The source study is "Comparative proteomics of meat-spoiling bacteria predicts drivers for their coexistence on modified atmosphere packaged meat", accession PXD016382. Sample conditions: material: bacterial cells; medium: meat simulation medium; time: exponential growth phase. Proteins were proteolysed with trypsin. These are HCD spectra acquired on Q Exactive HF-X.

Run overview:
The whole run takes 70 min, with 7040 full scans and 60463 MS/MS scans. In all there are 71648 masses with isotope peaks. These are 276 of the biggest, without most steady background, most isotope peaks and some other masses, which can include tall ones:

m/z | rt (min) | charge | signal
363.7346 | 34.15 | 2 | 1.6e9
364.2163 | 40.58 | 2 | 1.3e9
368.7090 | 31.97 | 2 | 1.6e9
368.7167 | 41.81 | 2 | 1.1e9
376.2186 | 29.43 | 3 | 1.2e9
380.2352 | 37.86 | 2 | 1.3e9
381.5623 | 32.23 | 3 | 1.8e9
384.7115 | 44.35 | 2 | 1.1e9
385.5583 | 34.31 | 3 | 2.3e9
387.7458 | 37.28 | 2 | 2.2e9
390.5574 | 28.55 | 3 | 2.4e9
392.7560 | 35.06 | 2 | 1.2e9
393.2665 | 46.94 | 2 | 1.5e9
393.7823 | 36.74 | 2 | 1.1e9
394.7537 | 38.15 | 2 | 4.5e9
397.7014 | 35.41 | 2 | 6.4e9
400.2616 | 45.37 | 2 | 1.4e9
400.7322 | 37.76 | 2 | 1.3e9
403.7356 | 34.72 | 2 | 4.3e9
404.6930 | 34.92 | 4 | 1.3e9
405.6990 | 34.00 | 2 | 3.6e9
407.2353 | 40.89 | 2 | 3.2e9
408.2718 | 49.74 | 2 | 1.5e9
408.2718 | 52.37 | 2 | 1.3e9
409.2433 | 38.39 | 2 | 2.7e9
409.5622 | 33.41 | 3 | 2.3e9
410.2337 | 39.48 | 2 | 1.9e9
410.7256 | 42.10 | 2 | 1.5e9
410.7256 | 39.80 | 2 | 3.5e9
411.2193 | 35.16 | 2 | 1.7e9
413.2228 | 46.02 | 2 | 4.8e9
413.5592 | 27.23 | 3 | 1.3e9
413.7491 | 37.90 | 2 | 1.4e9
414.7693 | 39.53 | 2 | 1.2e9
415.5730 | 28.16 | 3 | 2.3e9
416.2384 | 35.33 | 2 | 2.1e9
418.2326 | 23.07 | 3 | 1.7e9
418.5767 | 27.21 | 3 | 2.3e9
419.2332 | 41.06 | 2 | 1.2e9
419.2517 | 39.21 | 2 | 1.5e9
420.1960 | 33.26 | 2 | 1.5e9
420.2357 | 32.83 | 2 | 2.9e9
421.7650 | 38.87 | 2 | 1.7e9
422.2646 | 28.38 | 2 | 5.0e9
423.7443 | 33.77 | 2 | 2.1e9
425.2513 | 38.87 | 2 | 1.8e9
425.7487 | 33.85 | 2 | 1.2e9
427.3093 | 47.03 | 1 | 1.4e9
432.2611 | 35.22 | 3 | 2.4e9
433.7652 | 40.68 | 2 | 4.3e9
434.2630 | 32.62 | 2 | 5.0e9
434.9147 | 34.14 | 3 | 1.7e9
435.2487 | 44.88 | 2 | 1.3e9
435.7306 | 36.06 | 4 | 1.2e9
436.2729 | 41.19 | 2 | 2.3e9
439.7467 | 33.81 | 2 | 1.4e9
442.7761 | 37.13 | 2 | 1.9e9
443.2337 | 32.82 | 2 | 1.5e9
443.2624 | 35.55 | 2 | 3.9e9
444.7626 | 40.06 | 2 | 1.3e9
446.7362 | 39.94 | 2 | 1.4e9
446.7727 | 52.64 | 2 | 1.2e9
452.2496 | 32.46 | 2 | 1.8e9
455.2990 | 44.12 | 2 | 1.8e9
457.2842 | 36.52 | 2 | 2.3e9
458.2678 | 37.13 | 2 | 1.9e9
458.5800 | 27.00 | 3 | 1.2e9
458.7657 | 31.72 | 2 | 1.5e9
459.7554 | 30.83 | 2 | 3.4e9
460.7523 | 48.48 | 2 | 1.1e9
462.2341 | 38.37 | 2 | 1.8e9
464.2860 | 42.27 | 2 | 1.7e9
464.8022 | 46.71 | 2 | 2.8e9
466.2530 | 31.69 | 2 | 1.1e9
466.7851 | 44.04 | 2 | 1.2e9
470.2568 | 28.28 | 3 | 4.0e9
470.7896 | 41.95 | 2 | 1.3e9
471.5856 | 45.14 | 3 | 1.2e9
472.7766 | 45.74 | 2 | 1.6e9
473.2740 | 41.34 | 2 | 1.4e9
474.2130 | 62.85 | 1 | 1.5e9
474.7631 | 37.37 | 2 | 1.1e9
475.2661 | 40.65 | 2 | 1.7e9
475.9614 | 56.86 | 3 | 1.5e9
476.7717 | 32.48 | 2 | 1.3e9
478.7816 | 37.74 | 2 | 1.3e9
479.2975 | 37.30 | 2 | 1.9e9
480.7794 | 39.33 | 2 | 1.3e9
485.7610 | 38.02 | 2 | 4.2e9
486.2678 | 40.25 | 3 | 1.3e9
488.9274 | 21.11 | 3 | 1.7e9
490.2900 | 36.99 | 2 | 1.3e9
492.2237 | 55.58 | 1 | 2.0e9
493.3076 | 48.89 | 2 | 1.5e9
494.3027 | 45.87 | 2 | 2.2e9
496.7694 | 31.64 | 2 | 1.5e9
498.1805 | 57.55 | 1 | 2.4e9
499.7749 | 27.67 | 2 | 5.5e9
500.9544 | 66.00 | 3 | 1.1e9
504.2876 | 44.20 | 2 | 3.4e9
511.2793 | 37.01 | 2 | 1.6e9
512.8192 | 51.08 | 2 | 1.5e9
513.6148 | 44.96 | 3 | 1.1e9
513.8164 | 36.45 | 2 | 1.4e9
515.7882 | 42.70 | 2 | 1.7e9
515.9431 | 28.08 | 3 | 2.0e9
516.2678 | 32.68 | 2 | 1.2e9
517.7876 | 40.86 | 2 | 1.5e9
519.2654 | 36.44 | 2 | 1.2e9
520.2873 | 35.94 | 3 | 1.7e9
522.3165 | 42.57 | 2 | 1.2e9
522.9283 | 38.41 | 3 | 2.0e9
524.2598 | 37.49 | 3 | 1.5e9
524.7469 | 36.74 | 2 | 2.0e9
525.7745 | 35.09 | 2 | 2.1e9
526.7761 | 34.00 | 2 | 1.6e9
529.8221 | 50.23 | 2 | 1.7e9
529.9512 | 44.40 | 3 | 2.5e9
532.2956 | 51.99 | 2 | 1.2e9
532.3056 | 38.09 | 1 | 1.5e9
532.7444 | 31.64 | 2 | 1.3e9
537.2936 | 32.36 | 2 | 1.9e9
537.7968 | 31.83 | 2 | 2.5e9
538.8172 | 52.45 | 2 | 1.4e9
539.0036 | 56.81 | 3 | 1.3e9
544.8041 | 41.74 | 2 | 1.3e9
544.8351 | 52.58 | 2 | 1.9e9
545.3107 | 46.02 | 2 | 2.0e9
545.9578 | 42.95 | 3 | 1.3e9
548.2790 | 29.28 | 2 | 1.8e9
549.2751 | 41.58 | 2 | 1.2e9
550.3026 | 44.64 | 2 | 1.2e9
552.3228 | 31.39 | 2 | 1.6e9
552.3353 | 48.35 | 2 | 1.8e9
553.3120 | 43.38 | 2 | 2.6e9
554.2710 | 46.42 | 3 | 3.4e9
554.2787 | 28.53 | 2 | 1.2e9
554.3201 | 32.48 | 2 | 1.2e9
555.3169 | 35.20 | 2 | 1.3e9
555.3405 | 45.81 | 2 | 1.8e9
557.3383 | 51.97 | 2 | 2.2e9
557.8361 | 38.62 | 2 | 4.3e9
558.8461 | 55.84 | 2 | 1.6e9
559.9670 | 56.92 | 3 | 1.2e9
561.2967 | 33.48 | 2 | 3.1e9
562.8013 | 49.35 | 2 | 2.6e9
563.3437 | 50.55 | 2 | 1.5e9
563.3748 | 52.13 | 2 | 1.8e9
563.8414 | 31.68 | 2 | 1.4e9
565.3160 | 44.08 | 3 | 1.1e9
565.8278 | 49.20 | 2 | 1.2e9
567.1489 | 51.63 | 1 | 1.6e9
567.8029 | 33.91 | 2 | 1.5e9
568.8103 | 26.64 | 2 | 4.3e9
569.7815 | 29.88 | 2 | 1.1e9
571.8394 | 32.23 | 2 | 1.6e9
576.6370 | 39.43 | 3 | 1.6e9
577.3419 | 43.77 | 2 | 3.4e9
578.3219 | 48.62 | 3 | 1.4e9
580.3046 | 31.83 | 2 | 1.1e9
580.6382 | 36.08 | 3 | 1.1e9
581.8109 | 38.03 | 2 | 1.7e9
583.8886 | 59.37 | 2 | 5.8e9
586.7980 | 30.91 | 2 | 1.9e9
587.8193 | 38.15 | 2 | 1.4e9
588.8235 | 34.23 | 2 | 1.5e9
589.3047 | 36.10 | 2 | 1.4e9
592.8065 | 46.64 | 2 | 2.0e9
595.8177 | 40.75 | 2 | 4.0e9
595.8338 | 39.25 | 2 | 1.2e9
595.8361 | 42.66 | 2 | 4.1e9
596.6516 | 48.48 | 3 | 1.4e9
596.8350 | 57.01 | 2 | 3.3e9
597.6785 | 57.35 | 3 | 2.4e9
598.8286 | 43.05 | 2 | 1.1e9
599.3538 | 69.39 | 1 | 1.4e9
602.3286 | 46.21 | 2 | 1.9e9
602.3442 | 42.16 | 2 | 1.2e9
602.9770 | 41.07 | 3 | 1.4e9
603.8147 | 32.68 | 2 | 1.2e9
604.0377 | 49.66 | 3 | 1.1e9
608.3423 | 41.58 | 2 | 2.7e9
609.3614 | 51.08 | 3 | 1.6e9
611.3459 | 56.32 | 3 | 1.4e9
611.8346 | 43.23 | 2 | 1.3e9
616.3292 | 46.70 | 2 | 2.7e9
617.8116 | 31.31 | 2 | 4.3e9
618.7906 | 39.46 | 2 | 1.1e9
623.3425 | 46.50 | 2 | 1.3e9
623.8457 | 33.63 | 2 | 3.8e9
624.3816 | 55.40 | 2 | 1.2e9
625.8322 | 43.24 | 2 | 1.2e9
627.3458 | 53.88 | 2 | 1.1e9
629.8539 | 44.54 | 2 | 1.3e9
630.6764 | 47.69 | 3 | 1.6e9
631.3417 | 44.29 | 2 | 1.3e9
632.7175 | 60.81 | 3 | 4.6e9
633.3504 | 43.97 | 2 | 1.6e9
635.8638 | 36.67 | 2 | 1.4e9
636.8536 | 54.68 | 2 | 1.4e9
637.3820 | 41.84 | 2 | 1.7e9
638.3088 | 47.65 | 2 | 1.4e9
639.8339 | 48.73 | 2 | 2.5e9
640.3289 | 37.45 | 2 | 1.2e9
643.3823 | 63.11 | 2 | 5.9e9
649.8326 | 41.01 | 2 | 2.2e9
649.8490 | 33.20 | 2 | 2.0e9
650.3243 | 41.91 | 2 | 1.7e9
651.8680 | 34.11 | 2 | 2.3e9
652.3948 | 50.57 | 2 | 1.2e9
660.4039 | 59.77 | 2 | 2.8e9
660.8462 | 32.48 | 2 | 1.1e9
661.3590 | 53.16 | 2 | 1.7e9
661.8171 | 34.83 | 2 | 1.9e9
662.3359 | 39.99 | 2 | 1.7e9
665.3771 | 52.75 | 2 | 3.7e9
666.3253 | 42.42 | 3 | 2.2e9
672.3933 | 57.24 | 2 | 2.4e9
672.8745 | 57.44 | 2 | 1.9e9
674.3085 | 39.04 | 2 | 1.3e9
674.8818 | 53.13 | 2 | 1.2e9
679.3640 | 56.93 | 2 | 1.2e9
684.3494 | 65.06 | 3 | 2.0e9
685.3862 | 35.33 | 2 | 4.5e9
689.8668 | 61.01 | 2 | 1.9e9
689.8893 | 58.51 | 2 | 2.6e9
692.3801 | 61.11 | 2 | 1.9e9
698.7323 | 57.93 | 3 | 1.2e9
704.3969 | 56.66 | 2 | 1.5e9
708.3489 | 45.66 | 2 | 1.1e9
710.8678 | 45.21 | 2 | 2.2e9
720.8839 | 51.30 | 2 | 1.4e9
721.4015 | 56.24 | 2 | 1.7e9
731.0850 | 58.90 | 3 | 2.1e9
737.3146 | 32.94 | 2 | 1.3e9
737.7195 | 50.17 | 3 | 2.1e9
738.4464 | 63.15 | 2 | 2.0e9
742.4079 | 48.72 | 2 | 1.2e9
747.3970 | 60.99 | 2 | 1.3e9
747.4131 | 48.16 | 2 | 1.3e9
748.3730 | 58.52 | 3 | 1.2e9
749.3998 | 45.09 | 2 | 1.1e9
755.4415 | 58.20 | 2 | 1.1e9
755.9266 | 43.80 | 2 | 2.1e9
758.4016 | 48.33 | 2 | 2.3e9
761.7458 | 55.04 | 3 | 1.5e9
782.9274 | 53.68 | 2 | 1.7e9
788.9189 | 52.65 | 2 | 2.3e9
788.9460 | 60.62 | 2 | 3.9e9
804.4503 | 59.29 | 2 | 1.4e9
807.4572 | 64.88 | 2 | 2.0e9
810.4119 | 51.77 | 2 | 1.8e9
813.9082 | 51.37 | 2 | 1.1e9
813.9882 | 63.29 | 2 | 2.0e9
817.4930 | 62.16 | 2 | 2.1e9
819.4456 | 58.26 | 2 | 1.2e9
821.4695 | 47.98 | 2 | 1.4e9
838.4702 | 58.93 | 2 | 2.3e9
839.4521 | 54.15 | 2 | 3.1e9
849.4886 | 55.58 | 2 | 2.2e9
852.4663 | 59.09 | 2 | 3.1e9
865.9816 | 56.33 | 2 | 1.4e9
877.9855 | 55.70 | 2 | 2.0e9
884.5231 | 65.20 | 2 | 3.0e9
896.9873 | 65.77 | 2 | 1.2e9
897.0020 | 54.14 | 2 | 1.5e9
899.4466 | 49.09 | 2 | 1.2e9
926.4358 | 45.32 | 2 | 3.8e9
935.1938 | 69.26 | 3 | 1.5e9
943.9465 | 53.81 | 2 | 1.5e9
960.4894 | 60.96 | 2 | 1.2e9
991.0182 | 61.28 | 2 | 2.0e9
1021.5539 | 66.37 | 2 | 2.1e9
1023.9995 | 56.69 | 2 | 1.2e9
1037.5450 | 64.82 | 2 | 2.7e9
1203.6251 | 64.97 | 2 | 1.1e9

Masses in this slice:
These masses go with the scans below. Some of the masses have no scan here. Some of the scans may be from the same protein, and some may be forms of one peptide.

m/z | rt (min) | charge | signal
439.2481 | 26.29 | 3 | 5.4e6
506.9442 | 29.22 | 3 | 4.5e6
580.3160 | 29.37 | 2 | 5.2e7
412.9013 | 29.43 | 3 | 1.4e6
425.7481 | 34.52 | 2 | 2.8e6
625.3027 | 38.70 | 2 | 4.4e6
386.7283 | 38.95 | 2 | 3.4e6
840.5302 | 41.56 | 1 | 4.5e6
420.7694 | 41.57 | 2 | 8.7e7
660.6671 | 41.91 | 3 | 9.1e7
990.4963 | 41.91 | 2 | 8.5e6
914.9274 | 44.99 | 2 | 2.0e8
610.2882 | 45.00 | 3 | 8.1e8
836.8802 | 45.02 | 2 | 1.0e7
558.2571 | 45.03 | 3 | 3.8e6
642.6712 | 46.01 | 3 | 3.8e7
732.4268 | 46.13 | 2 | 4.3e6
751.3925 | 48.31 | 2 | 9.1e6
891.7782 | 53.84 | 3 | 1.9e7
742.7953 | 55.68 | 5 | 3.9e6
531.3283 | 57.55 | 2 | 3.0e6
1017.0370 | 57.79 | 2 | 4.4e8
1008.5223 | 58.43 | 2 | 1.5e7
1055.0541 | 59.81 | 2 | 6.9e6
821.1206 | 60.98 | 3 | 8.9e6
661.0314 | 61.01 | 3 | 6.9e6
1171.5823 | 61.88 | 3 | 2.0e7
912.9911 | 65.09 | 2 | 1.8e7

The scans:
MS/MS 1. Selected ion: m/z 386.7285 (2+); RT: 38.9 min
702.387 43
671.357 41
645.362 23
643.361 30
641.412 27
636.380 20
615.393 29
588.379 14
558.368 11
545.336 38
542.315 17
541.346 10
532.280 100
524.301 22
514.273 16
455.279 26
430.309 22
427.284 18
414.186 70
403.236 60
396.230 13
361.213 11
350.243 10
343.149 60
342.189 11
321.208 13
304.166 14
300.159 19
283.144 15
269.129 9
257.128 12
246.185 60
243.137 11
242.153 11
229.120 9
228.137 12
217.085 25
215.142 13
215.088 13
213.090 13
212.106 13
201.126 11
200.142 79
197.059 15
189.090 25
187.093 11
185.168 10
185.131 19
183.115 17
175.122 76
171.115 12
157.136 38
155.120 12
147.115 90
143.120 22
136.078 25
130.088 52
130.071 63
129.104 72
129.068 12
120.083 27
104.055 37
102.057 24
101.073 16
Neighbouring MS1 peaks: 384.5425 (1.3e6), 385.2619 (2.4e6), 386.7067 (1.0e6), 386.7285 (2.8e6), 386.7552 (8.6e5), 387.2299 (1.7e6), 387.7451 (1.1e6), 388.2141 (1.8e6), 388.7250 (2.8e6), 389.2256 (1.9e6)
Explained peaks: y(1) (147.115), y(1)-H2O (129.104), b(4) (414.186), a(1) (130.071), b(3) (343.149), y(2) (246.185), y(1)-NH3 (130.088), imm. M (104.055), y(6) (615.393), y(4) (430.309), imm. Q (101.073), b(2) (215.088), int(GQA) (257.128), a(2) (187.093), y(5) (558.368), y(5)-NH3 (541.346)
Proposed peptide: (+26)-MGQALVK (strong)

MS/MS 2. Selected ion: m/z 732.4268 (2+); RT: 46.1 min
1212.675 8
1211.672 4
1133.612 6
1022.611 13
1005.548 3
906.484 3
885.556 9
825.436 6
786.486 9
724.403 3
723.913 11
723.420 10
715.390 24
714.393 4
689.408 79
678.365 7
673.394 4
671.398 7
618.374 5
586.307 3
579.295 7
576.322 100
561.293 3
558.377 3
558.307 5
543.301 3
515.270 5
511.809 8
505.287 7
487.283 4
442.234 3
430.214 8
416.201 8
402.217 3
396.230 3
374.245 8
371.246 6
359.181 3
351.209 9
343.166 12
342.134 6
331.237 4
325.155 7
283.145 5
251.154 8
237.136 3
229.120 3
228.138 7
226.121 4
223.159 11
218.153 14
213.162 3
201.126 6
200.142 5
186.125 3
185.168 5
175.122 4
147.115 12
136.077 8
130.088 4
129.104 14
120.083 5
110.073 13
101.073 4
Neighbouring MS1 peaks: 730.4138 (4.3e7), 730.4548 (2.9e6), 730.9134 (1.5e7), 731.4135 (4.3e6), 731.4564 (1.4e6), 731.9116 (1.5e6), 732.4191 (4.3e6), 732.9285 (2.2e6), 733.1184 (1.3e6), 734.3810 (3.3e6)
Explained peaks: y(2) (218.153), y(1)-H2O (129.104), imm. H (110.073), y(9) (1022.611), b(3) (343.166), y(1) (147.115), parent-NH3^2 (723.913), parent-H2O^2 (723.420), y(8) (885.556), y(7) (786.486), y(9)^2 (511.809), b(5) (579.295), b(3)-H2O (325.155), b(6) (678.365), b(10) (1133.612), a(2) (201.126), y(2)-H2O (200.142), y(11)^2 (618.374), b(10)-H2O^2 (558.307), y(1)-NH3 (130.088), imm. Q (101.073), y(6) (673.394), y(3) (331.237), b(8) (906.484), b(9) (1005.548), b(7)^2 (396.230), b(2) (229.120), b(4) (442.234), b(5)-H2O (561.293)
Proposed peptide: EVNVHVIDVQIAK (very strong)

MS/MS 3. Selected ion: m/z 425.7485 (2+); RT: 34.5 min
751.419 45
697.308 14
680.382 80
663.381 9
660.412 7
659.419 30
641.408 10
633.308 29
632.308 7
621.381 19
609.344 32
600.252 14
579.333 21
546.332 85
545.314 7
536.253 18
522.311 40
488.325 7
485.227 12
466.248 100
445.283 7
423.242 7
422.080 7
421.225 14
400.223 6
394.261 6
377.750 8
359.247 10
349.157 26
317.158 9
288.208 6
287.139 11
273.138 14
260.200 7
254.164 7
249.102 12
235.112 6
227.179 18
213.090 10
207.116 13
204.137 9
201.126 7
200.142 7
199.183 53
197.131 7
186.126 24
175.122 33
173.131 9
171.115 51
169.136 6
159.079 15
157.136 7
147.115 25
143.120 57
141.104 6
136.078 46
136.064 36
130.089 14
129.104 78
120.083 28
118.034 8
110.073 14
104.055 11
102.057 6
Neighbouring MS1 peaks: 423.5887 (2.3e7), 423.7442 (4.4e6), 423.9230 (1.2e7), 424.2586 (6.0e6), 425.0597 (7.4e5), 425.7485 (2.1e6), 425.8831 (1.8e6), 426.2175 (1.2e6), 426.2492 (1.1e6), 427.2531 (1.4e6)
Explained peaks: y(6) (680.382), a(2) (143.120), b(2) (171.115), imm. Y (136.078), y(7) (751.419), y(4) (522.311), y(1) (175.122), y(5) (609.344), y(3) (359.247), y(2) (288.208)
Proposed peptide: VAASYALR (very strong)

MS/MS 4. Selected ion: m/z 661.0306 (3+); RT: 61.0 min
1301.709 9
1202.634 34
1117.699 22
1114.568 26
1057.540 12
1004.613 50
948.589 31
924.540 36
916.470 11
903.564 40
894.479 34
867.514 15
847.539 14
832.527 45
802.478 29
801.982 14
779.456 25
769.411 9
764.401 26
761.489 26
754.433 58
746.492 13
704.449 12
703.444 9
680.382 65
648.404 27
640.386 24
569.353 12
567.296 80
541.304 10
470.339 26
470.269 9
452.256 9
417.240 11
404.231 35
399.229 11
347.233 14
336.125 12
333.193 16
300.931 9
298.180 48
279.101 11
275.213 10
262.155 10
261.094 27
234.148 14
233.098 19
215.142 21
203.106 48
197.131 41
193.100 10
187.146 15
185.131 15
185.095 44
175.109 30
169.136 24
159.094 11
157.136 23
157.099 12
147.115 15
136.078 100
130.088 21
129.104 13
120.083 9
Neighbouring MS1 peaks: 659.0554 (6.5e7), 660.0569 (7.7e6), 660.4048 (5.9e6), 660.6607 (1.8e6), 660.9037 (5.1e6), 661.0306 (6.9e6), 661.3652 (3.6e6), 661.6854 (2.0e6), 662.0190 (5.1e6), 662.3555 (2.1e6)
Explained peaks: imm. Y (136.078), y(5) (567.296), y(6) (680.382), b(7) (754.433), b(9) (924.540), y(4) (404.231), y(8) (894.479), b(11) (1202.634), y(10) (1114.568), y(7) (779.456), b(6) (640.386), y(3) (333.193), b(8) (867.514), b(5) (569.353), y(9) (1057.540), int(GYD) (336.125), y(2) (262.155), b(12) (1301.709)
Proposed peptide: RLGELANLGYDVLYAASR (very strong)
Another precursor seems to contribute: TTLTAAITTVLSK, 2+, precursor 660.40. Ions: y(1) (147.115), b(2) (203.106), y(2) (234.148), y(3) (347.233), b(4) (417.240), y(6) (648.404), y(7) (761.489), y(8) (832.527), y(9) (903.564), y(10) (1004.613), y(11) (1117.699)

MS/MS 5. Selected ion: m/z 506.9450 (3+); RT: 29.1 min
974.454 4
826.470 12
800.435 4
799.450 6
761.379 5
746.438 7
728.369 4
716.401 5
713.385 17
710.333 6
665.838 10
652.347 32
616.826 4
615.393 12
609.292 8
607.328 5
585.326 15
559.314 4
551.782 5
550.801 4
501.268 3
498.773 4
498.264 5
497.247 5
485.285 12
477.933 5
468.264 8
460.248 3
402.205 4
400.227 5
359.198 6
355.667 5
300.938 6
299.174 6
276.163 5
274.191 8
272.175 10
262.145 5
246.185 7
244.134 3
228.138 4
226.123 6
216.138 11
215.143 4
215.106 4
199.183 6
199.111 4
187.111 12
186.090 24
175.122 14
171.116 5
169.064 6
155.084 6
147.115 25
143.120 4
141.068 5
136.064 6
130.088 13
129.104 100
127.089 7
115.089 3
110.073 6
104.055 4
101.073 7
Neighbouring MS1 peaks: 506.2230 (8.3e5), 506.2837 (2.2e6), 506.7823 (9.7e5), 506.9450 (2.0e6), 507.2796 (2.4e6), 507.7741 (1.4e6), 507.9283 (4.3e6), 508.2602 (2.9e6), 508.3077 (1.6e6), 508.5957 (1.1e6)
Against scan 1, the neutral mass is about 746.37 Da heavier. Shared peaks include that scan's y(1), y(2) and y(6).
Explained peaks: y(1)-H2O (129.104), y(12)^2 (652.347), y(1) (147.115), y(1)-NH3 (130.088), y(6) (615.393), b(2) (216.138), y(2) (246.185), y(7) (746.438), imm. Q (101.073), y(13)^2 (716.401), y(13)^3 (477.933), y(11)^2 (616.826), y(10)^2 (559.314), imm. M (104.055), b(2)-NH3 (199.111), y(10)-NH3^2 (550.801), b(4) (402.205), parent-NH3^3 (501.268)
Proposed peptide: SKADQDKMGQALVK (very strong)

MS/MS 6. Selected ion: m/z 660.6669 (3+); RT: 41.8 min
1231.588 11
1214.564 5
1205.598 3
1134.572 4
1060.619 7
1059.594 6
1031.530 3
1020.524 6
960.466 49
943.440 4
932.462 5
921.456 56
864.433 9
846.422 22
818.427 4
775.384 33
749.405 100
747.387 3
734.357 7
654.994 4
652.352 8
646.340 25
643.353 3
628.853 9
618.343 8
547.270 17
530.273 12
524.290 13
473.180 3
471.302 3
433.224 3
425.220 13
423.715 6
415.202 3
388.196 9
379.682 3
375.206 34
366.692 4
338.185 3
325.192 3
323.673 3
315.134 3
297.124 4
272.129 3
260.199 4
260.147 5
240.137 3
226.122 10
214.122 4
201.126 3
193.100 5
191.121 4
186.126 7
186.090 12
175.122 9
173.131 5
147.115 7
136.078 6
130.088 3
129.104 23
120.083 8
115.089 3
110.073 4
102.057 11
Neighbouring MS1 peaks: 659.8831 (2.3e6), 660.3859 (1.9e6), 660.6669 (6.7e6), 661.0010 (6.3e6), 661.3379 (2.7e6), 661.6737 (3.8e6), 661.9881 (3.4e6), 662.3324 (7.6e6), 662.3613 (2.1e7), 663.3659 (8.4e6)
Explained peaks: y(6) (749.405), y(8) (921.456), b(8) (960.466), y(6)^2 (375.206), b(6) (775.384), b(5) (646.340), b(7) (846.422), b(4) (547.270), y(4) (524.290), y(3) (425.220), int(AN) (186.090), b(9)^2 (530.273), imm. E (102.057), b(11) (1231.588), int(PQ) (226.122), b(6)^2 (388.196), y(7) (864.433), y(1) (175.122), y(5) (652.352), a(5) (618.343), imm. F (120.083), int(NV-CO) (186.126), y(9) (1020.524), imm. Y (136.078), b(7)^2 (423.715), b(11)-NH3 (1214.564), y(10) (1134.572), y(6)-NH3^2 (366.692), parent-NH3^3 (654.994), int(NV) (214.122), a(7) (818.427), int(EAN-H2O) (297.124), b(8)-NH3 (943.440), y(2) (338.185), a(6) (747.387), int(VGD) (272.129), b(5)^2 (323.673), int(EAN) (315.134), b(7)-NH3^2 (415.202), int(PQV) (325.192), b(3) (433.224), b(6)-NH3^2 (379.682), y(11) (1205.598)
Proposed peptide: REFNVEANVGDPQVSYR (very strong)

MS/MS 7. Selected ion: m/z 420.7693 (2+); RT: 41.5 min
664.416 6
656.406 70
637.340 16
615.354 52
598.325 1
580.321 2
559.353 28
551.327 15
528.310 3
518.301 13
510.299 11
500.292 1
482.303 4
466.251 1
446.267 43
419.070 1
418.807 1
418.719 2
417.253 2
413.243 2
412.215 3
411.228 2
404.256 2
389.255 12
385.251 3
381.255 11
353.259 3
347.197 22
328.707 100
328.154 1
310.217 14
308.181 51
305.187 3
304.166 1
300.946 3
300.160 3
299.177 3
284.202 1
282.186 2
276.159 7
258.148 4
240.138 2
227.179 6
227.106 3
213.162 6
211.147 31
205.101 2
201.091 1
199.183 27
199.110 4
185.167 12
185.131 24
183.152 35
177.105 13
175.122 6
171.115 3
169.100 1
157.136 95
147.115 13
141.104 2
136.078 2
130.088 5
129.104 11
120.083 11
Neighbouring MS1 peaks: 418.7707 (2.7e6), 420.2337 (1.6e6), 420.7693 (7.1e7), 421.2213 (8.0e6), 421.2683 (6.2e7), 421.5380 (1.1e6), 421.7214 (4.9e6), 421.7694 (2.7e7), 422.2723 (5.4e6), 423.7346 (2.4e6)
Explained peaks: y(6)^2 (328.707), a(2) (157.136), y(6) (656.406), y(4) (446.267), int(LP-CO) (183.152), int(LP) (211.147), y(5) (559.353), b(2) (185.131), y(3) (347.197), int(PLV) (310.217), y(1) (147.115), int(LV-CO) (185.167), int(PLVA) (381.255), int(PLVAE) (510.299), y(1)-H2O (129.104), y(2) (276.159), int(LV) (213.162), y(1)-NH3 (130.088), y(2)-H2O (258.148), int(VA) (171.115), y(7)^2 (385.251), int(VAE) (300.160), b(3) (282.186), int(LVAE) (413.243), int(AE) (201.091), int(LVA) (284.202)
Proposed peptide: ALPLVAEK (very strong)

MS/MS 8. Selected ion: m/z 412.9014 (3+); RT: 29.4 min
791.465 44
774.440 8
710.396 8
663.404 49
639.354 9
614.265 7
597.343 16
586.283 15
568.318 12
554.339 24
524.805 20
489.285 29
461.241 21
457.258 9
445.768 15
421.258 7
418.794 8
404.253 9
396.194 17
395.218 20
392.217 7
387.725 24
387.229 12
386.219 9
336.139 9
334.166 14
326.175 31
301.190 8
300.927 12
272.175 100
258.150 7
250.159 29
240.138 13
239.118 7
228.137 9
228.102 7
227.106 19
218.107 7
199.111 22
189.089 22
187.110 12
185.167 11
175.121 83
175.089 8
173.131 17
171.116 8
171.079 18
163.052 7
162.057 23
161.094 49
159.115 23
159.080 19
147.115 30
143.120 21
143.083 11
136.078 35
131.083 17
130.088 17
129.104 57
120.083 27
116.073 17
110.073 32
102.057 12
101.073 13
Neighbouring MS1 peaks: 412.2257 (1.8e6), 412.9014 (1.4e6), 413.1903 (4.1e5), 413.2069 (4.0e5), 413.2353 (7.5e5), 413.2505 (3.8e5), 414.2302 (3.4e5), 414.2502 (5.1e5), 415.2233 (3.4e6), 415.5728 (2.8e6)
Explained peaks: y(1) (175.121), a(2) (161.094), y(5) (663.404), y(6) (791.465), y(8)^2 (489.285), imm. F (120.083), y(6)-NH3^2 (387.725), b(2) (189.089), y(9)^2 (524.805), b(2)-H2O (171.079), y(7)^2 (445.768), imm. Q (101.073), int(ASV-H2O) (240.138), y(10)^2 (568.318), y(6)-NH3 (774.440), int(ASV) (258.150), y(3) (421.258)
Proposed peptide: TSASVQGK(cam)FVR (moderate)

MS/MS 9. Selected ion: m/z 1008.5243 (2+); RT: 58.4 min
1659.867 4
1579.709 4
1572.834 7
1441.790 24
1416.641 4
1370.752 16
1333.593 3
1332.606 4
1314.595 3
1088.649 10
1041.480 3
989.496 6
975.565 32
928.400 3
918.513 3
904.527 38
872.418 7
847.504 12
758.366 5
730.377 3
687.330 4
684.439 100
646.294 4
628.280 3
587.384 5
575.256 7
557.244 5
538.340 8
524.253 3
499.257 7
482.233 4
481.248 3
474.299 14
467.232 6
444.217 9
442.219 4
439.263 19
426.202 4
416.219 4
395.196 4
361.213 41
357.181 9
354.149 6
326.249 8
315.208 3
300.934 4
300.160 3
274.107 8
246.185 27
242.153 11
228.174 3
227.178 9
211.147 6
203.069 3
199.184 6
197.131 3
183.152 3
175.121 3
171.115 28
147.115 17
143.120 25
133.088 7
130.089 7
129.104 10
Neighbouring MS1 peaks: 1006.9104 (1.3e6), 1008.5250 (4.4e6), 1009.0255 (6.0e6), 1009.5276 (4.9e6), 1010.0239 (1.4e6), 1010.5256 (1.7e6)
Explained peaks: y(6) (684.439), y(3) (361.213), y(8) (904.527), y(9) (975.565), b(2) (171.115), y(2) (246.185), a(2) (143.120), y(14) (1441.790), int(PLID) (439.263), y(1) (147.115), y(13) (1370.752), y(4) (474.299), y(7) (847.504), b(3) (242.153), y(10) (1088.649), y(1)-H2O (129.104), b(4) (357.181), int(LI) (227.178), b(5) (444.217), int(ADS) (274.107), y(15) (1572.834), b(6) (575.256), y(1)-NH3 (130.089), int(AN(-nh3)GQ) (354.149), int(LI-CO) (199.184), int(PL) (211.147), y(5) (587.384), b(6)-H2O (557.244), b(7) (646.294), y(16) (1659.867), b(5)-H2O (426.202), b(14) (1332.606), a(5) (416.219), b(14)-H2O (1314.595), int(PL-CO) (183.152), b(11) (1041.480), int(LAD) (300.160), b(10) (928.400), b(7)-H2O (628.280), y(2)-H2O (228.174), int(DS) (203.069)
Proposed peptide: GLADSMAN(-nh3)GQLAGYPLIDVK (weak) / GLADSMANGQ(-nh3)LAGYPLIDVK (very weak)
These differ only in where the modification sits.

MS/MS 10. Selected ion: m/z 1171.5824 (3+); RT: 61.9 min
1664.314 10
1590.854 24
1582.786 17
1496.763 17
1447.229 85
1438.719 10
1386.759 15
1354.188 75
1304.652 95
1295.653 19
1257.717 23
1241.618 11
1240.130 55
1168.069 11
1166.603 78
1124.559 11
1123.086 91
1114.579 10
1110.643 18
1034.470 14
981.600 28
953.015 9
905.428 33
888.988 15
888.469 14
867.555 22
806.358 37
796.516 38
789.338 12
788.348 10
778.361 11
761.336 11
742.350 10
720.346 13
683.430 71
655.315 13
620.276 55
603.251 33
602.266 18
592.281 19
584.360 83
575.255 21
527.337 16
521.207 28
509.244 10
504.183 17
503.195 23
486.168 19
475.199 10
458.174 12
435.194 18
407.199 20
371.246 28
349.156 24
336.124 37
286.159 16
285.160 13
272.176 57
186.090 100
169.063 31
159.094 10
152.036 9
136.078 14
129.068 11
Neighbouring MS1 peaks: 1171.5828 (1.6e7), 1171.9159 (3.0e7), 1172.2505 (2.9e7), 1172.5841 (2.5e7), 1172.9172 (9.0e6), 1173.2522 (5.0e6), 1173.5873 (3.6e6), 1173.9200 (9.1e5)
Explained peaks: b(2) (186.090), y(24)^2 (1304.652), y(21)^2 (1123.086), y(26)^2 (1447.229), y(6) (584.360), y(22)^2 (1166.603), y(25)^2 (1354.188), y(7) (683.430), y(2) (272.176), b(6) (620.276), y(23)^2 (1240.130), y(8) (796.516), int(YGD) (336.124), b(7) (806.358), b(6)-NH3 (603.251), b(8) (905.428), b(2)-NH3 (169.063), y(3) (371.246), y(10) (981.600), b(5) (521.207), y(15) (1590.854), b(3) (349.156), b(5)-H2O (503.195), y(12) (1257.717), y(9) (867.555), a(6) (592.281), y(24)-H2O^2 (1295.653), y(11) (1110.643), int(YGDV) (435.194), b(6)-H2O (602.266), y(27)^2 (1496.763), y(29)^2 (1582.786), b(5)-NH3 (504.183), int(VW) (286.159), y(5) (527.337), y(13) (1386.759), b(9) (1034.470), imm. Y (136.078), int(PNEEGK) (655.315), b(7)-NH3 (789.338), a(7) (778.361), b(7)-H2O (788.348), y(26)-NH3^2 (1438.719), imm. W (159.094), y(21)-NH3^2 (1114.579), y(30)^2 (1664.314), y(18)^2 (953.015)
Proposed peptide: GQYGDVWVEFSPNEEGKGFEFENAIVGGVVPR (very strong)

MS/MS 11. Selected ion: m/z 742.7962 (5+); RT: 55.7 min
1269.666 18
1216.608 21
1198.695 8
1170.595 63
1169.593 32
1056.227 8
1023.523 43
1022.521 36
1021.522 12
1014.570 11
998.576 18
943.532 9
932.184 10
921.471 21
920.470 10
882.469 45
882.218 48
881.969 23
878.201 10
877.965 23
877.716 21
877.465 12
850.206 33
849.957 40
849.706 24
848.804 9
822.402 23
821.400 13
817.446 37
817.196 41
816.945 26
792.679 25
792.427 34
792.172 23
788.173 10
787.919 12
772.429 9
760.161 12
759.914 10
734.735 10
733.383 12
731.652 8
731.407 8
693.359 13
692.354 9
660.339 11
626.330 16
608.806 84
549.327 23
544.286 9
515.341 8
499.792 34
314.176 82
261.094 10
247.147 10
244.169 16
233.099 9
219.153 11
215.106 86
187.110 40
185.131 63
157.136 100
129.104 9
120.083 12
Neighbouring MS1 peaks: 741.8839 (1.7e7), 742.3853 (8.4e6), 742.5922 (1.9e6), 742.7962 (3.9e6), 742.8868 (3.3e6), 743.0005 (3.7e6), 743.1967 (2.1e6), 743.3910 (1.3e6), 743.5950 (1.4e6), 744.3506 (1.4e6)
Explained peaks: a(2) (157.136), b(3) (314.176), b(2) (185.131), y(8)^2 (499.792), y(9)^2 (549.327), y(8) (998.576), y(5) (660.339), y(20)^3 (734.735), b(5) (544.286), y(21)^3 (772.429)
Proposed peptide: ALEMVEDGAHLIDIGGISTRPGYSEVPLKEELNR via the M+1 peak (weak)

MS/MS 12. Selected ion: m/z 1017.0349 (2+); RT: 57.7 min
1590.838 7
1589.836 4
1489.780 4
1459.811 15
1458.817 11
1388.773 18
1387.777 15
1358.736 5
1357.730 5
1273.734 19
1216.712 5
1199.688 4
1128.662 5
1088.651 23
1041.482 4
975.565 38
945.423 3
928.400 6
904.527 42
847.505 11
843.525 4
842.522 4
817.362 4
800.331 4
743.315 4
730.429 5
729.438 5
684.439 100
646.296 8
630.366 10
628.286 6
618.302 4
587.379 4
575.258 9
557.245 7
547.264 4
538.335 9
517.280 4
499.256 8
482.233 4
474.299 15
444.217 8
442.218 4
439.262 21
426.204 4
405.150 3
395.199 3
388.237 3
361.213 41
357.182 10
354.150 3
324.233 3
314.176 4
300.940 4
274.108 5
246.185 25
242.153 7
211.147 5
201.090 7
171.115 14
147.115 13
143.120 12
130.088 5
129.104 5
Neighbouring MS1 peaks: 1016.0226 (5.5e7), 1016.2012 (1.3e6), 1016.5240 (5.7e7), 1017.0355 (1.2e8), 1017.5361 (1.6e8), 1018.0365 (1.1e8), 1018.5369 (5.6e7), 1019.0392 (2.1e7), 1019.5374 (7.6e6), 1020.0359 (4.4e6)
Explained peaks: y(6) (684.439), y(8) (904.527), y(3) (361.213), y(9) (975.565), y(2) (246.185), y(10) (1088.651), int(PLID) (439.262), y(12) (1273.734), y(13) isotope (1388.773), y(4) (474.299), y(13) (1387.777), y(14) isotope (1459.811), b(2) (171.115), y(1) (147.115), a(2) (143.120), y(7) (847.505), y(14) (1458.817), b(4) (357.182), b(6) (575.258), int(PLIDV) (538.335), b(5) (444.217), b(7) (646.296), b(3) (242.153), b(6)-H2O (557.245), b(10)-NH3 (928.400), b(7)-H2O (628.286), y(1)-H2O (129.104), y(1)-NH3 (130.088), int(ADS) (274.108), y(11) (1216.712), int(PL) (211.147), b(11)-NH3 (1041.482), y(5) (587.379), b(8)-NH3 (743.315), a(6) (547.264), b(9) (817.362), b(9)-NH3 (800.331), b(5)-H2O (426.204), a(7) (618.302), y(11)-NH3 (1199.688), int(PLI) (324.233), int(ADSM) (405.150), b(10) (945.423)
Proposed peptide: GLADSMANGQLAGYPLIDVK (very strong)
Another precursor seems to contribute: AEIETMNDGDILVLENVR, 2+, precursor 1016.02. Ions: b(2) (201.090), b(3) (314.176), y(3) (388.237), y(4) (517.280), y(5) (630.366), y(6) (729.438), y(7) (842.522)

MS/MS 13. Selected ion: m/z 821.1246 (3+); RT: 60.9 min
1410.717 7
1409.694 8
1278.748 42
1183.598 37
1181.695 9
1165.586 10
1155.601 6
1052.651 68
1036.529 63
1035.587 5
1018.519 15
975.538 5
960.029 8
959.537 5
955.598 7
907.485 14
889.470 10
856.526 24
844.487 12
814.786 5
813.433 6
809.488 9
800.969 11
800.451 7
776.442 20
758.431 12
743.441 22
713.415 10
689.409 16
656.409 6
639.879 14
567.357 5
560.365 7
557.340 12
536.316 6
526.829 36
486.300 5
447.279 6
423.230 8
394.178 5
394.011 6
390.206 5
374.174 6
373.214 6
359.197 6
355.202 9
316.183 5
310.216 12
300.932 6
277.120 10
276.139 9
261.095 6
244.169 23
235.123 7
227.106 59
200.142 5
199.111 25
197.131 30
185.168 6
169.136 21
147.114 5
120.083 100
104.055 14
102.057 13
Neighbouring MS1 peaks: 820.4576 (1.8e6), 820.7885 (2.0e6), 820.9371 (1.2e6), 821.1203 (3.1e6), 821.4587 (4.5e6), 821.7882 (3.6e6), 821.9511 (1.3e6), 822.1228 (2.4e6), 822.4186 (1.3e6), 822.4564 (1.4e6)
Explained peaks: imm. F (120.083), y(10) (1052.651), b(9) (1036.529), int(PE) (227.106), y(12) (1278.748), b(10) (1183.598), y(10)^2 (526.829), int(PV) (197.131), int(PE-CO) (199.111), y(8) (856.526), y(2) (244.169), y(7) (743.441), int(PV-CO) (169.136), b(7) (776.442), b(6) (689.409), b(9)-H2O (1018.519), imm. M (104.055), b(8) (907.485), y(12)^2 (639.879), imm. E (102.057), b(7)-H2O (758.431), y(5) (557.340), int(PVI) (310.216), y(13)^2 (713.415), b(10)-H2O (1165.586), b(8)-H2O (889.470), int(EF) (277.120), y(11) (1181.695), y(3)-H2O (355.202), int(PEPV) (423.230), b(12) (1409.694), y(9) (955.598), b(2) (235.123), b(5) (560.365), b(4) (447.279), int(ME) (261.095), y(3) (373.214), int(PEPVI) (536.316), int(EFP) (374.174), y(6) (656.409), a(10) (1155.601), y(4) (486.300), int(PVISVA) (567.357), y(1) (147.114), b(3)-H2O (316.183)
Proposed peptide: HPVILESMEFPEPVISVAIEPK (strong)

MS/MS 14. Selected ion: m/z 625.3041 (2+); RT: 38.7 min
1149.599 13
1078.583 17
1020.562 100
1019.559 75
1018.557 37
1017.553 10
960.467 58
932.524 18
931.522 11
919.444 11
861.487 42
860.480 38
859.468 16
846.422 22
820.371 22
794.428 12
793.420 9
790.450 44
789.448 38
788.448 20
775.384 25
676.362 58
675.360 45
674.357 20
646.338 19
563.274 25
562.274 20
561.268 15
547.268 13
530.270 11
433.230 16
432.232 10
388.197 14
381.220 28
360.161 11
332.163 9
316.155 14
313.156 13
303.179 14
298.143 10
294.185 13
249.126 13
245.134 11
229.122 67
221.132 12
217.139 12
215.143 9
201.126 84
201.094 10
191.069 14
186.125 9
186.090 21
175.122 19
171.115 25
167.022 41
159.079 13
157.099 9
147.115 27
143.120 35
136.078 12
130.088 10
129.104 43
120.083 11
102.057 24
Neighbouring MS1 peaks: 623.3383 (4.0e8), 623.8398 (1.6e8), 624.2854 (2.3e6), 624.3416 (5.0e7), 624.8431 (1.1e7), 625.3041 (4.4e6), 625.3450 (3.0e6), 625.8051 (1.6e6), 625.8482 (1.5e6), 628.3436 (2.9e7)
Relative to scan 6, this peptide measures about 730.39 Da lighter. Recurring here: scan 6's b(3), b(4), b(5), b(6), b(6)^2, b(7), b(8) and b(9)^2. Shifted by that mass: that scan's y(8) to 191.069 (y(2) here).
Explained peaks: b(8) (960.467), b(6) (775.384), imm. E (102.057), b(7) (846.422), b(5) (646.338), b(3) (433.230), b(6)^2 (388.197), y(2) (191.069), b(4) (547.268), b(9)^2 (530.270), imm. F (120.083)
Proposed peptide: REFNVEANVGD (strong)

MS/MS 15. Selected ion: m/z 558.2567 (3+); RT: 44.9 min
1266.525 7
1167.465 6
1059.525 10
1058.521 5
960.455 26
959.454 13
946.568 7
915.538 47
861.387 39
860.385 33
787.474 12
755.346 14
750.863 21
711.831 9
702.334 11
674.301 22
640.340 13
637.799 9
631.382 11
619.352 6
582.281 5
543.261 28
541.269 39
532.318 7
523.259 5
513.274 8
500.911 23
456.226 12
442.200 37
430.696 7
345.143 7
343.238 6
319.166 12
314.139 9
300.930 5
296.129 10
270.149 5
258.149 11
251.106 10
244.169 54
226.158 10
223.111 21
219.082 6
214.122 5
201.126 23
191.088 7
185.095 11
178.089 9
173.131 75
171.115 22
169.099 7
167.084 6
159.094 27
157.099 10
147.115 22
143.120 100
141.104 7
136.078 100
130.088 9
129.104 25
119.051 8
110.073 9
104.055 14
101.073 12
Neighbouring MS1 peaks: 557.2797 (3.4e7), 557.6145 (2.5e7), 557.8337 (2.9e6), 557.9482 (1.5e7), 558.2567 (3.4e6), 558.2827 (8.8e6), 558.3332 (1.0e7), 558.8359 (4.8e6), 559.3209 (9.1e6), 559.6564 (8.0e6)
Explained peaks: imm. Y (136.078), y(2) (244.169), y(1)-H2O (129.104), y(1) (147.115), a(2) (223.111), y(12)^2 (755.346), imm. M (104.055), imm. Q (101.073), y(2)-H2O (226.158), b(2) (251.106), y(11)^2 (711.831), imm. H (110.073), y(1)-NH3 (130.088), y(10)-NH3^2 (637.799), y(3) (343.238), y(9)^2 (582.281)
Proposed peptide: YSMQFDHYEEVPK (strong)

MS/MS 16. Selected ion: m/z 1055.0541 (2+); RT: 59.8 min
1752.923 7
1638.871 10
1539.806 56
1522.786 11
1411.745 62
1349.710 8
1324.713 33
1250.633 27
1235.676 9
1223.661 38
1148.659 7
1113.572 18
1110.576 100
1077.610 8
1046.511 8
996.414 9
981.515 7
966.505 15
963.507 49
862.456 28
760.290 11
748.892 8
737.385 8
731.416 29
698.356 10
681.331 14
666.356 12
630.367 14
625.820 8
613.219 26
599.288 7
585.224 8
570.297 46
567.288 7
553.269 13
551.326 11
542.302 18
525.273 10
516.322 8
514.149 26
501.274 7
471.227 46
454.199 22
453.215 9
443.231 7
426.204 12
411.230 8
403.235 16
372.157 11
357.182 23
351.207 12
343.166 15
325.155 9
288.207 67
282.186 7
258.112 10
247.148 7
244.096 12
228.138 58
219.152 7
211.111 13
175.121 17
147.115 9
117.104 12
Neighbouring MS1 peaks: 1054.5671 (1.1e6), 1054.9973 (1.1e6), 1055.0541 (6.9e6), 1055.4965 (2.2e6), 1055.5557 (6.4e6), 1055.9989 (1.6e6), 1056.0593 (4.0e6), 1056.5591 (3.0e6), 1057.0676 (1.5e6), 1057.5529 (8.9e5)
Explained peaks: y(9) (1110.576), y(2) (288.207), y(12) (1411.745), b(2) (228.138), y(13) (1539.806), y(8) (963.507), b(4) (471.227), b(5) (570.297), y(10) (1223.661), y(11) (1324.713), y(6) (731.416), y(7) (862.456), b(3) (357.182), b(4)-NH3 (454.199), a(5) (542.302), y(1) (175.121), y(3) (403.235), int(ENV) (343.166), y(5) (630.367), b(6)-NH3 (681.331), b(5)-NH3 (553.269), b(2)-NH3 (211.111), int(EN) (244.096), y(13)-NH3 (1522.786), int(QEN) (372.157), y(14) (1638.871), int(QE) (258.112), b(6) (698.356), b(4)-H2O (453.215), int(ENV-H2O) (325.155), y(4) (516.322), y(15) (1752.923), b(9)-H2O (981.515), a(4) (443.231)
Proposed peptide: VQENVQSTIFTMTNLDIR (very strong)

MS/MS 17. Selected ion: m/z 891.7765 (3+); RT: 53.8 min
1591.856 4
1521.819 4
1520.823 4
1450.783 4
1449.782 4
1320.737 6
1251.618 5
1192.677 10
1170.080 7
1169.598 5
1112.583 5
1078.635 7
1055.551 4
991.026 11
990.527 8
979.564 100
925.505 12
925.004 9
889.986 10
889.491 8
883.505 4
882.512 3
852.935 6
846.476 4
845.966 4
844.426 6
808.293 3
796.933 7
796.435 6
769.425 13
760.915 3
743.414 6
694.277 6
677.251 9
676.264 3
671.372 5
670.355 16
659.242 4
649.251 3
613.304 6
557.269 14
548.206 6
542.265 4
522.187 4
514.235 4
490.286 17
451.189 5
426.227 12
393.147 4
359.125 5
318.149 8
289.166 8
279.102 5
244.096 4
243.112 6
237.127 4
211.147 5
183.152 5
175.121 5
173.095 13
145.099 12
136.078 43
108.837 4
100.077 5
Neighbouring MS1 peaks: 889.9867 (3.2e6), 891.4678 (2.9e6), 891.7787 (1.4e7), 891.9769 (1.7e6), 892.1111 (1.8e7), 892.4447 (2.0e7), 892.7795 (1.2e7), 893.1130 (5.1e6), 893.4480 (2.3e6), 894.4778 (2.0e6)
Explained peaks: y(8) (979.564), imm. Y (136.078), y(8)^2 (490.286), y(5) (670.355), y(4) (557.269), b(2) (173.095), y(6) (769.425), y(3) (426.227), a(2) (145.099), y(17)^2 isotope (925.505), y(18)^2 isotope (991.026), y(16)^2 isotope (889.986), y(10) (1192.677), y(17)^2 (925.004), b(6)-NH3 (677.251), b(3)-H2O (318.149), y(16)^2 (889.491), y(18)^2 (990.527), y(2) (289.166), y(14)^2 isotope (796.933), y(9) (1078.635), y(14)^2 (796.435), int(QN) (243.112), y(11) (1320.737), b(6) (694.277), b(5)-NH3 (548.206), int(YD) (279.102), int(PI) (211.147), int(PI-CO) (183.152), b(4) (451.189), y(1) (175.121), int(DNE) (359.125), int(NE) (244.096), y(15)^2 isotope (846.476), int(YDNE) (522.187), y(13) isotope (1521.819), y(12) isotope (1450.783), int(YDN) (393.147), y(14) (1591.856), y(13) (1520.823), y(15)^2 (845.966), y(12) (1449.782), y(13)^2 (760.915), y(7) (882.512), b(7)-NH3 (808.293), b(6)-H2O (676.264)
Proposed peptide: ATYDNEMASVAAEQNVPIVLMHNR (very strong)

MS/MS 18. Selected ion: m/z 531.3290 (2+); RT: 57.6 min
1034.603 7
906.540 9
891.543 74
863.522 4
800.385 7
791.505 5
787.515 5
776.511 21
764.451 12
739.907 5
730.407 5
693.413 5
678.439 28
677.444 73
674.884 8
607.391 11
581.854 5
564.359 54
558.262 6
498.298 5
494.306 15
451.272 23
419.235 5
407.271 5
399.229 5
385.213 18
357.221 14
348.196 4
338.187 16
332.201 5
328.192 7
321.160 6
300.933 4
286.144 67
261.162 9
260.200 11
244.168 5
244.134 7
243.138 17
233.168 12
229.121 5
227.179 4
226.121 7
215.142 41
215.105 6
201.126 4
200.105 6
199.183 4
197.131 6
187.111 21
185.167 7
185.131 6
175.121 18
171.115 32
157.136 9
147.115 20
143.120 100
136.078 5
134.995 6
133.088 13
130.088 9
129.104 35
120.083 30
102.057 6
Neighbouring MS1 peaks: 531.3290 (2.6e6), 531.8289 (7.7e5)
Explained peaks: a(2) (143.120), y(7) (891.543), y(5) (677.444), b(3) (286.144), y(4) (564.359), b(2) (171.115), y(3) (451.272), y(6) (776.511), int(DV-CO) (187.111), b(4) (385.213), y(1) (175.121), y(2) (338.187), y(8)-NH3^2 (494.306), a(4) (357.221), int(IDV) (328.192), y(2)-NH3 (321.160), int(DV) (215.105), int(ID) (229.121), b(5) (498.298), imm. Y (136.078), int(ID-CO) (201.126), int(IL) (227.179), int(IL-CO) (199.183)
Proposed peptide: GIDVILLYR (very strong)

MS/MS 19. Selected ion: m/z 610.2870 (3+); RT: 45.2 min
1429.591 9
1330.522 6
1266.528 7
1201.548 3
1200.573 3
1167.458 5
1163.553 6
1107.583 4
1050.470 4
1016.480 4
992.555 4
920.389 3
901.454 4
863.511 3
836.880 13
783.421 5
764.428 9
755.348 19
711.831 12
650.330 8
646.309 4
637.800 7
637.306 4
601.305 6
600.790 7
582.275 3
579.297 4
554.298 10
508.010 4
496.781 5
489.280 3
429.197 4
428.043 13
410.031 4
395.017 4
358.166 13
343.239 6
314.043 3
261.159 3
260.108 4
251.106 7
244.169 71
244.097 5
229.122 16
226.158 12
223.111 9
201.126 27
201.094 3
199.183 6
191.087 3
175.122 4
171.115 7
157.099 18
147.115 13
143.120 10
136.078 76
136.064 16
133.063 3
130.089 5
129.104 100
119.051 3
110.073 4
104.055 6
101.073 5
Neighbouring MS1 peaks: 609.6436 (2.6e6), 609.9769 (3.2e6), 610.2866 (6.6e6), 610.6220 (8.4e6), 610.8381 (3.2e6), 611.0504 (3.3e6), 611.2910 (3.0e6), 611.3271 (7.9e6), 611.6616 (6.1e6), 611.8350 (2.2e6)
Relative to scan 15, this peptide measures about 156.09 Da heavier. The two peak together, so the shorter may have broken off the longer in the ion source. The peaks in common include that scan's y(1), y(2), y(3), y(9)^2, y(11)^2 and y(12)^2.
Explained peaks: a(2) (129.104), imm. Y (136.078), y(2) (244.169), int(EV-CO) (201.126), y(12)^2 (755.348), b(2) (157.099), int(EV) (229.122), y(1) (147.115), int(EEV) (358.166), y(13)^2 (836.880), y(11)^2 (711.831), y(2)-H2O (226.158), int(YS-CO) (223.111), int(YS) (251.106), y(10)-NH3^2 (637.800), imm. M (104.055), y(9) (1163.553), y(3) (343.239), y(1)-NH3 (130.089), imm. Q (101.073), y(10)^2 (646.309), y(7) (901.454), y(8) (1016.480), imm. H (110.073), y(10)-H2O^2 (637.306), int(MQ) (260.108), y(9)^2 (582.275)
Proposed peptide: GVYSMQFDHYEEVPK (very strong)

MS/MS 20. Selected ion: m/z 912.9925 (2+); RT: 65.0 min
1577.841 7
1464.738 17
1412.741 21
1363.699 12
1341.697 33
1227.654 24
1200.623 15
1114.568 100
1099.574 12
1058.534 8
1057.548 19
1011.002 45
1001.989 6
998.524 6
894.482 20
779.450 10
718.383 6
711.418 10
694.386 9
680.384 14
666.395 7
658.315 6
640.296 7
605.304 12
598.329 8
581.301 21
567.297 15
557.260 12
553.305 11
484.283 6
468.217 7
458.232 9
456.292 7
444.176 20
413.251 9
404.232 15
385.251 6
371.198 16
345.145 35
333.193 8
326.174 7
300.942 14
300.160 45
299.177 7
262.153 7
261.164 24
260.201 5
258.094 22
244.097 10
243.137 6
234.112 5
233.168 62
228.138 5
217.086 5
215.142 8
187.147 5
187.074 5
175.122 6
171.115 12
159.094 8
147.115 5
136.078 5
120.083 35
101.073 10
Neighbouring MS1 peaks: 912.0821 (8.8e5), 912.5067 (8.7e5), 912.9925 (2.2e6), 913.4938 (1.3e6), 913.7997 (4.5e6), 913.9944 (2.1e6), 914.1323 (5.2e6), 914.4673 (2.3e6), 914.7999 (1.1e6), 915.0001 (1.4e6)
Compared with scan 4, this peptide measures about 156.10 Da lighter. Shared peaks include scan 4's y(3), y(4), y(5), y(6), y(7), y(8), y(9) and y(10). Shifted by that mass: that scan's b(6) to 484.283 (b(5) here), b(7) to 598.329 (b(6) here), b(8) to 711.418 (b(7) here).
Explained peaks: y(10) (1114.568), b(3) (300.160), y(12) (1341.697), y(11) (1227.654), b(6)-NH3 (581.301), y(13) (1412.741), y(8) (894.482), y(9) (1057.548), int(GELA) (371.198), y(4) (404.232), y(5) (567.297), y(6) (680.384), b(2) (171.115), y(7) (779.450), b(7) (711.418), b(7)-NH3 (694.386), y(3) (333.193), int(EL-CO) (215.142), b(6) (598.329), int(LAN) (299.177), a(5) (456.292), y(2) (262.153), b(5) (484.283), int(EL) (243.137), y(1) (175.122), int(NL) (228.138), imm. Y (136.078), int(GE) (187.074)
Proposed peptide: LGELANLGYDVLYAASR (very strong)

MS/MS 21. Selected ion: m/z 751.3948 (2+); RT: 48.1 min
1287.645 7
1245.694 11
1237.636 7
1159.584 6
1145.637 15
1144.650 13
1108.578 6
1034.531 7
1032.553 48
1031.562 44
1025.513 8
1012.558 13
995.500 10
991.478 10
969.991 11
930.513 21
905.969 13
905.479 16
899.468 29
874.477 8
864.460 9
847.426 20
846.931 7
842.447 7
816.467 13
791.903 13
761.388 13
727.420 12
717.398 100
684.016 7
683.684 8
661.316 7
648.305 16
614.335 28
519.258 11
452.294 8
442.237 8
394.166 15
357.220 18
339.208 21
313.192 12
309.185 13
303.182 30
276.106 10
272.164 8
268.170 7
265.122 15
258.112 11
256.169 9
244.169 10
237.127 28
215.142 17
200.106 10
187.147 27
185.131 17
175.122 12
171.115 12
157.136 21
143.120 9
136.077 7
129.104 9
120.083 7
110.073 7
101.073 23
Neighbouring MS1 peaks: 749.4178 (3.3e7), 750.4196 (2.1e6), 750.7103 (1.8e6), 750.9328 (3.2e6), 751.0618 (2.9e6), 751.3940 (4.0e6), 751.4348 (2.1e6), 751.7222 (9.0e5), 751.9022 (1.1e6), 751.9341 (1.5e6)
Explained peaks: y(2) (303.182), y(8) (899.468), y(5) (614.335), a(2) (187.147), imm. Q (101.073), b(2) (215.142), y(9) (1012.558), y(1) (175.122), y(6) (727.420), int(GAM(ox)) (276.106), a(3) (244.169), b(3) (272.164), y(12) (1287.645), y(7) (842.447), y(10) (1159.584)
Proposed peptide: TIGAM(ox)LGDLPVDQR (strong)
Another precursor seems to contribute: LAQEVQGNEHISALIESEQR, 3+, precursor 751.06. Ions: b(2) (185.131), b(3) (313.192), b(4) (442.237), y(4) (519.258), y(5) (648.305), y(6) (761.388), y(7) (874.477), y(9) (1032.553), y(10) (1145.637)

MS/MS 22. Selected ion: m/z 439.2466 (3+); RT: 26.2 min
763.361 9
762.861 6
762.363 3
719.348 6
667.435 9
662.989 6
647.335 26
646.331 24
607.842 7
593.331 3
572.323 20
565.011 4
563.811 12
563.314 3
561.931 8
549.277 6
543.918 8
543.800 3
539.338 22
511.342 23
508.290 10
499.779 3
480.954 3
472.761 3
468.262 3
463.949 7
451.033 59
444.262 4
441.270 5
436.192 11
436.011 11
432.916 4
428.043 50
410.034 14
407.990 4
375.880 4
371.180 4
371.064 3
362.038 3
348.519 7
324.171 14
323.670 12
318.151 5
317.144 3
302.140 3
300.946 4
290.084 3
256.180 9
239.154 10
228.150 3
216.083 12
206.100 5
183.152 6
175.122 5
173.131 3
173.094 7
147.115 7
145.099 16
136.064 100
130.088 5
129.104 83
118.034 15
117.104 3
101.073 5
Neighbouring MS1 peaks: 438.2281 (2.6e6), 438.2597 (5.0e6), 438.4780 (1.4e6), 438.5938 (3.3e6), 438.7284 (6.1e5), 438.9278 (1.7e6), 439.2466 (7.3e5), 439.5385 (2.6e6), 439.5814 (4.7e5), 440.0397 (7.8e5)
Explained peaks: y(9)^2 (572.323), a(2) (145.099), y(9)-NH3^2 (563.811), y(8)^2 (508.290), y(10)^2 (607.842), b(2) (173.094), y(1) (175.122), imm. Q (101.073), y(7)^2 (444.262), y(9)-H2O^2 (563.314), y(8)-NH3^2 (499.779)
Proposed peptide: TAQQNIEVTRR (moderate)
Another precursor seems to contribute: VRPSVKPIC(cam)EK, 3+, precursor 438.26. Ions: y(1) (147.115), b(2) (256.180), y(3) (436.192), b(5) (539.338), y(4) (549.277), y(5) (646.331), b(6) (667.435)

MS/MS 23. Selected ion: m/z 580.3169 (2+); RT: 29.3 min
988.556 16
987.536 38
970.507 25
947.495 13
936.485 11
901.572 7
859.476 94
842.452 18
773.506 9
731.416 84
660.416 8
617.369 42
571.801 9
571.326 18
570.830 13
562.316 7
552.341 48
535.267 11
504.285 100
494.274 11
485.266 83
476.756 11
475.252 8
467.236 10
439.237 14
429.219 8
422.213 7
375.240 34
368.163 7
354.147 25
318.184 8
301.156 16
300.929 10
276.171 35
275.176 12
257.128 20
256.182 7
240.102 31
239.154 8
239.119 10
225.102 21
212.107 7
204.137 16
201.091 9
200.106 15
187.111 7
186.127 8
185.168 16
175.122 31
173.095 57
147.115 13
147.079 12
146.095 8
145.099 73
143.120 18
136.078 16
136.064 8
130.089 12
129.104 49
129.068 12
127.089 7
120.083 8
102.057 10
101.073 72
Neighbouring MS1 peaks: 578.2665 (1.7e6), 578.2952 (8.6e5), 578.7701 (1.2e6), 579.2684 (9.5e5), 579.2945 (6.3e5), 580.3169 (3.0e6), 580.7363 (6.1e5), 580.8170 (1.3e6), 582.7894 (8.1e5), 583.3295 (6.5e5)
Explained peaks: y(4) (504.285), y(7) (859.476), y(6) (731.416), y(8)-H2O^2 (485.266), a(2) (145.099), imm. Q (101.073), b(2) (173.095), y(5) (617.369), y(8) (987.536), y(2) (276.171), y(3) (375.240), y(1) (175.122), y(8)-NH3 (970.507), int(QQ) (257.128), y(7)-NH3 (842.452), b(3) (301.156), int(AQ) (200.106), y(8)^2 (494.274), imm. E (102.057), parent-NH3^2 (571.801), b(4) (429.219)
Proposed peptide: TAQQNIEVTR (very strong)

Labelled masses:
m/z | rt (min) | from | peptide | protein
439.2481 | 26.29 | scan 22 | TAQQNIEVTRR (uncertain) | folP, if the peptide is right
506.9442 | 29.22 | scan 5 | SKADQDKMGQALVK | fusA
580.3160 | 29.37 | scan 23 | TAQQNIEVTR | folP
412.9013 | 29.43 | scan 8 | TSASVQGK(cam)FVR (uncertain) | fusA, if the peptide is right
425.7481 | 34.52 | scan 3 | VAASYALR | fusA
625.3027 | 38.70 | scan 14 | REFNVEANVGD | fusA
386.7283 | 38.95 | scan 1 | (+26)-MGQALVK | fusA
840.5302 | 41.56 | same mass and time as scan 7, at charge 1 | ALPLVAEK | Asp23/Gls24 family envelope stress response protein (A0A1D2KQA6)
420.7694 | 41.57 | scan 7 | ALPLVAEK | Asp23/Gls24 family envelope stress response protein (A0A1D2KQA6)
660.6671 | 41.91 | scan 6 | REFNVEANVGDPQVSYR | fusA
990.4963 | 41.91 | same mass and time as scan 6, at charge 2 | REFNVEANVGDPQVSYR | fusA
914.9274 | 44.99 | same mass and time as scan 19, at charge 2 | GVYSMQFDHYEEVPK | fusA
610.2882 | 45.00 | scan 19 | GVYSMQFDHYEEVPK | fusA
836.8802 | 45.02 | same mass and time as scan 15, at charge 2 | YSMQFDHYEEVPK | fusA
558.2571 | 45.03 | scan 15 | YSMQFDHYEEVPK | fusA
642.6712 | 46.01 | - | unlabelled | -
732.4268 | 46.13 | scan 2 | EVNVHVIDVQIAK | Asp23/Gls24 family envelope stress response protein (A0A1D2KQA6)
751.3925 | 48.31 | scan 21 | TIGAM(ox)LGDLPVDQR | folP
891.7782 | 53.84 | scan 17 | ATYDNEMASVAAEQNVPIVLMHNR | folP
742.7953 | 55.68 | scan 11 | ALEMVEDGAHLIDIGGISTRPGYSEVPLKEELNR via the M+1 peak (uncertain) | folP, if the peptide is right
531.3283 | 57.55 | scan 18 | GIDVILLYR | Phage major tail protein, TP901-1 family (A0A1D2KIC1)
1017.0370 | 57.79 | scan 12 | GLADSMANGQLAGYPLIDVK | fusA
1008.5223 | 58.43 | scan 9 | GLADSMAN(-nh3)GQLAGYPLIDVK (only a guess) | fusA, if the peptide is right
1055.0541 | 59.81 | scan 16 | VQENVQSTIFTMTNLDIR | Asp23/Gls24 family envelope stress response protein (A0A1D2KQA6)
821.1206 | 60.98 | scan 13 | HPVILESMEFPEPVISVAIEPK | fusA
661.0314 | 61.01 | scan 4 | RLGELANLGYDVLYAASR | folP
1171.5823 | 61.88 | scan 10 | GQYGDVWVEFSPNEEGKGFEFENAIVGGVVPR | fusA
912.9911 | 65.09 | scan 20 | LGELANLGYDVLYAASR | folP

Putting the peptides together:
- Scans 1, 3, 5, 6, 10, 12, 13, 14, 15 and 19: 10 peptides of Elongation factor G (fusA, A0A1D2JVD7). These scans cover residues 392-427, 465-481, 502-533, 542-561, 581-588 and 664-678 of its 691 residues. Scans 8 and 9 may belong here too.
- Scans 2, 7 and 16: 3 peptides of Asp23/Gls24 family envelope stress response protein (BTBSAS_100034, A0A1D2KQA6). These scans cover residues 81-119 of its 124 residues.
- Scans 4, 17, 20, 21 and 23: 5 peptides of Dihydropteroate synthase (folP, A0A1D2M0A4). These scans cover residues 116-139, 183-210 and 213-226 of its 271 residues. Scans 11 and 22 may belong here too.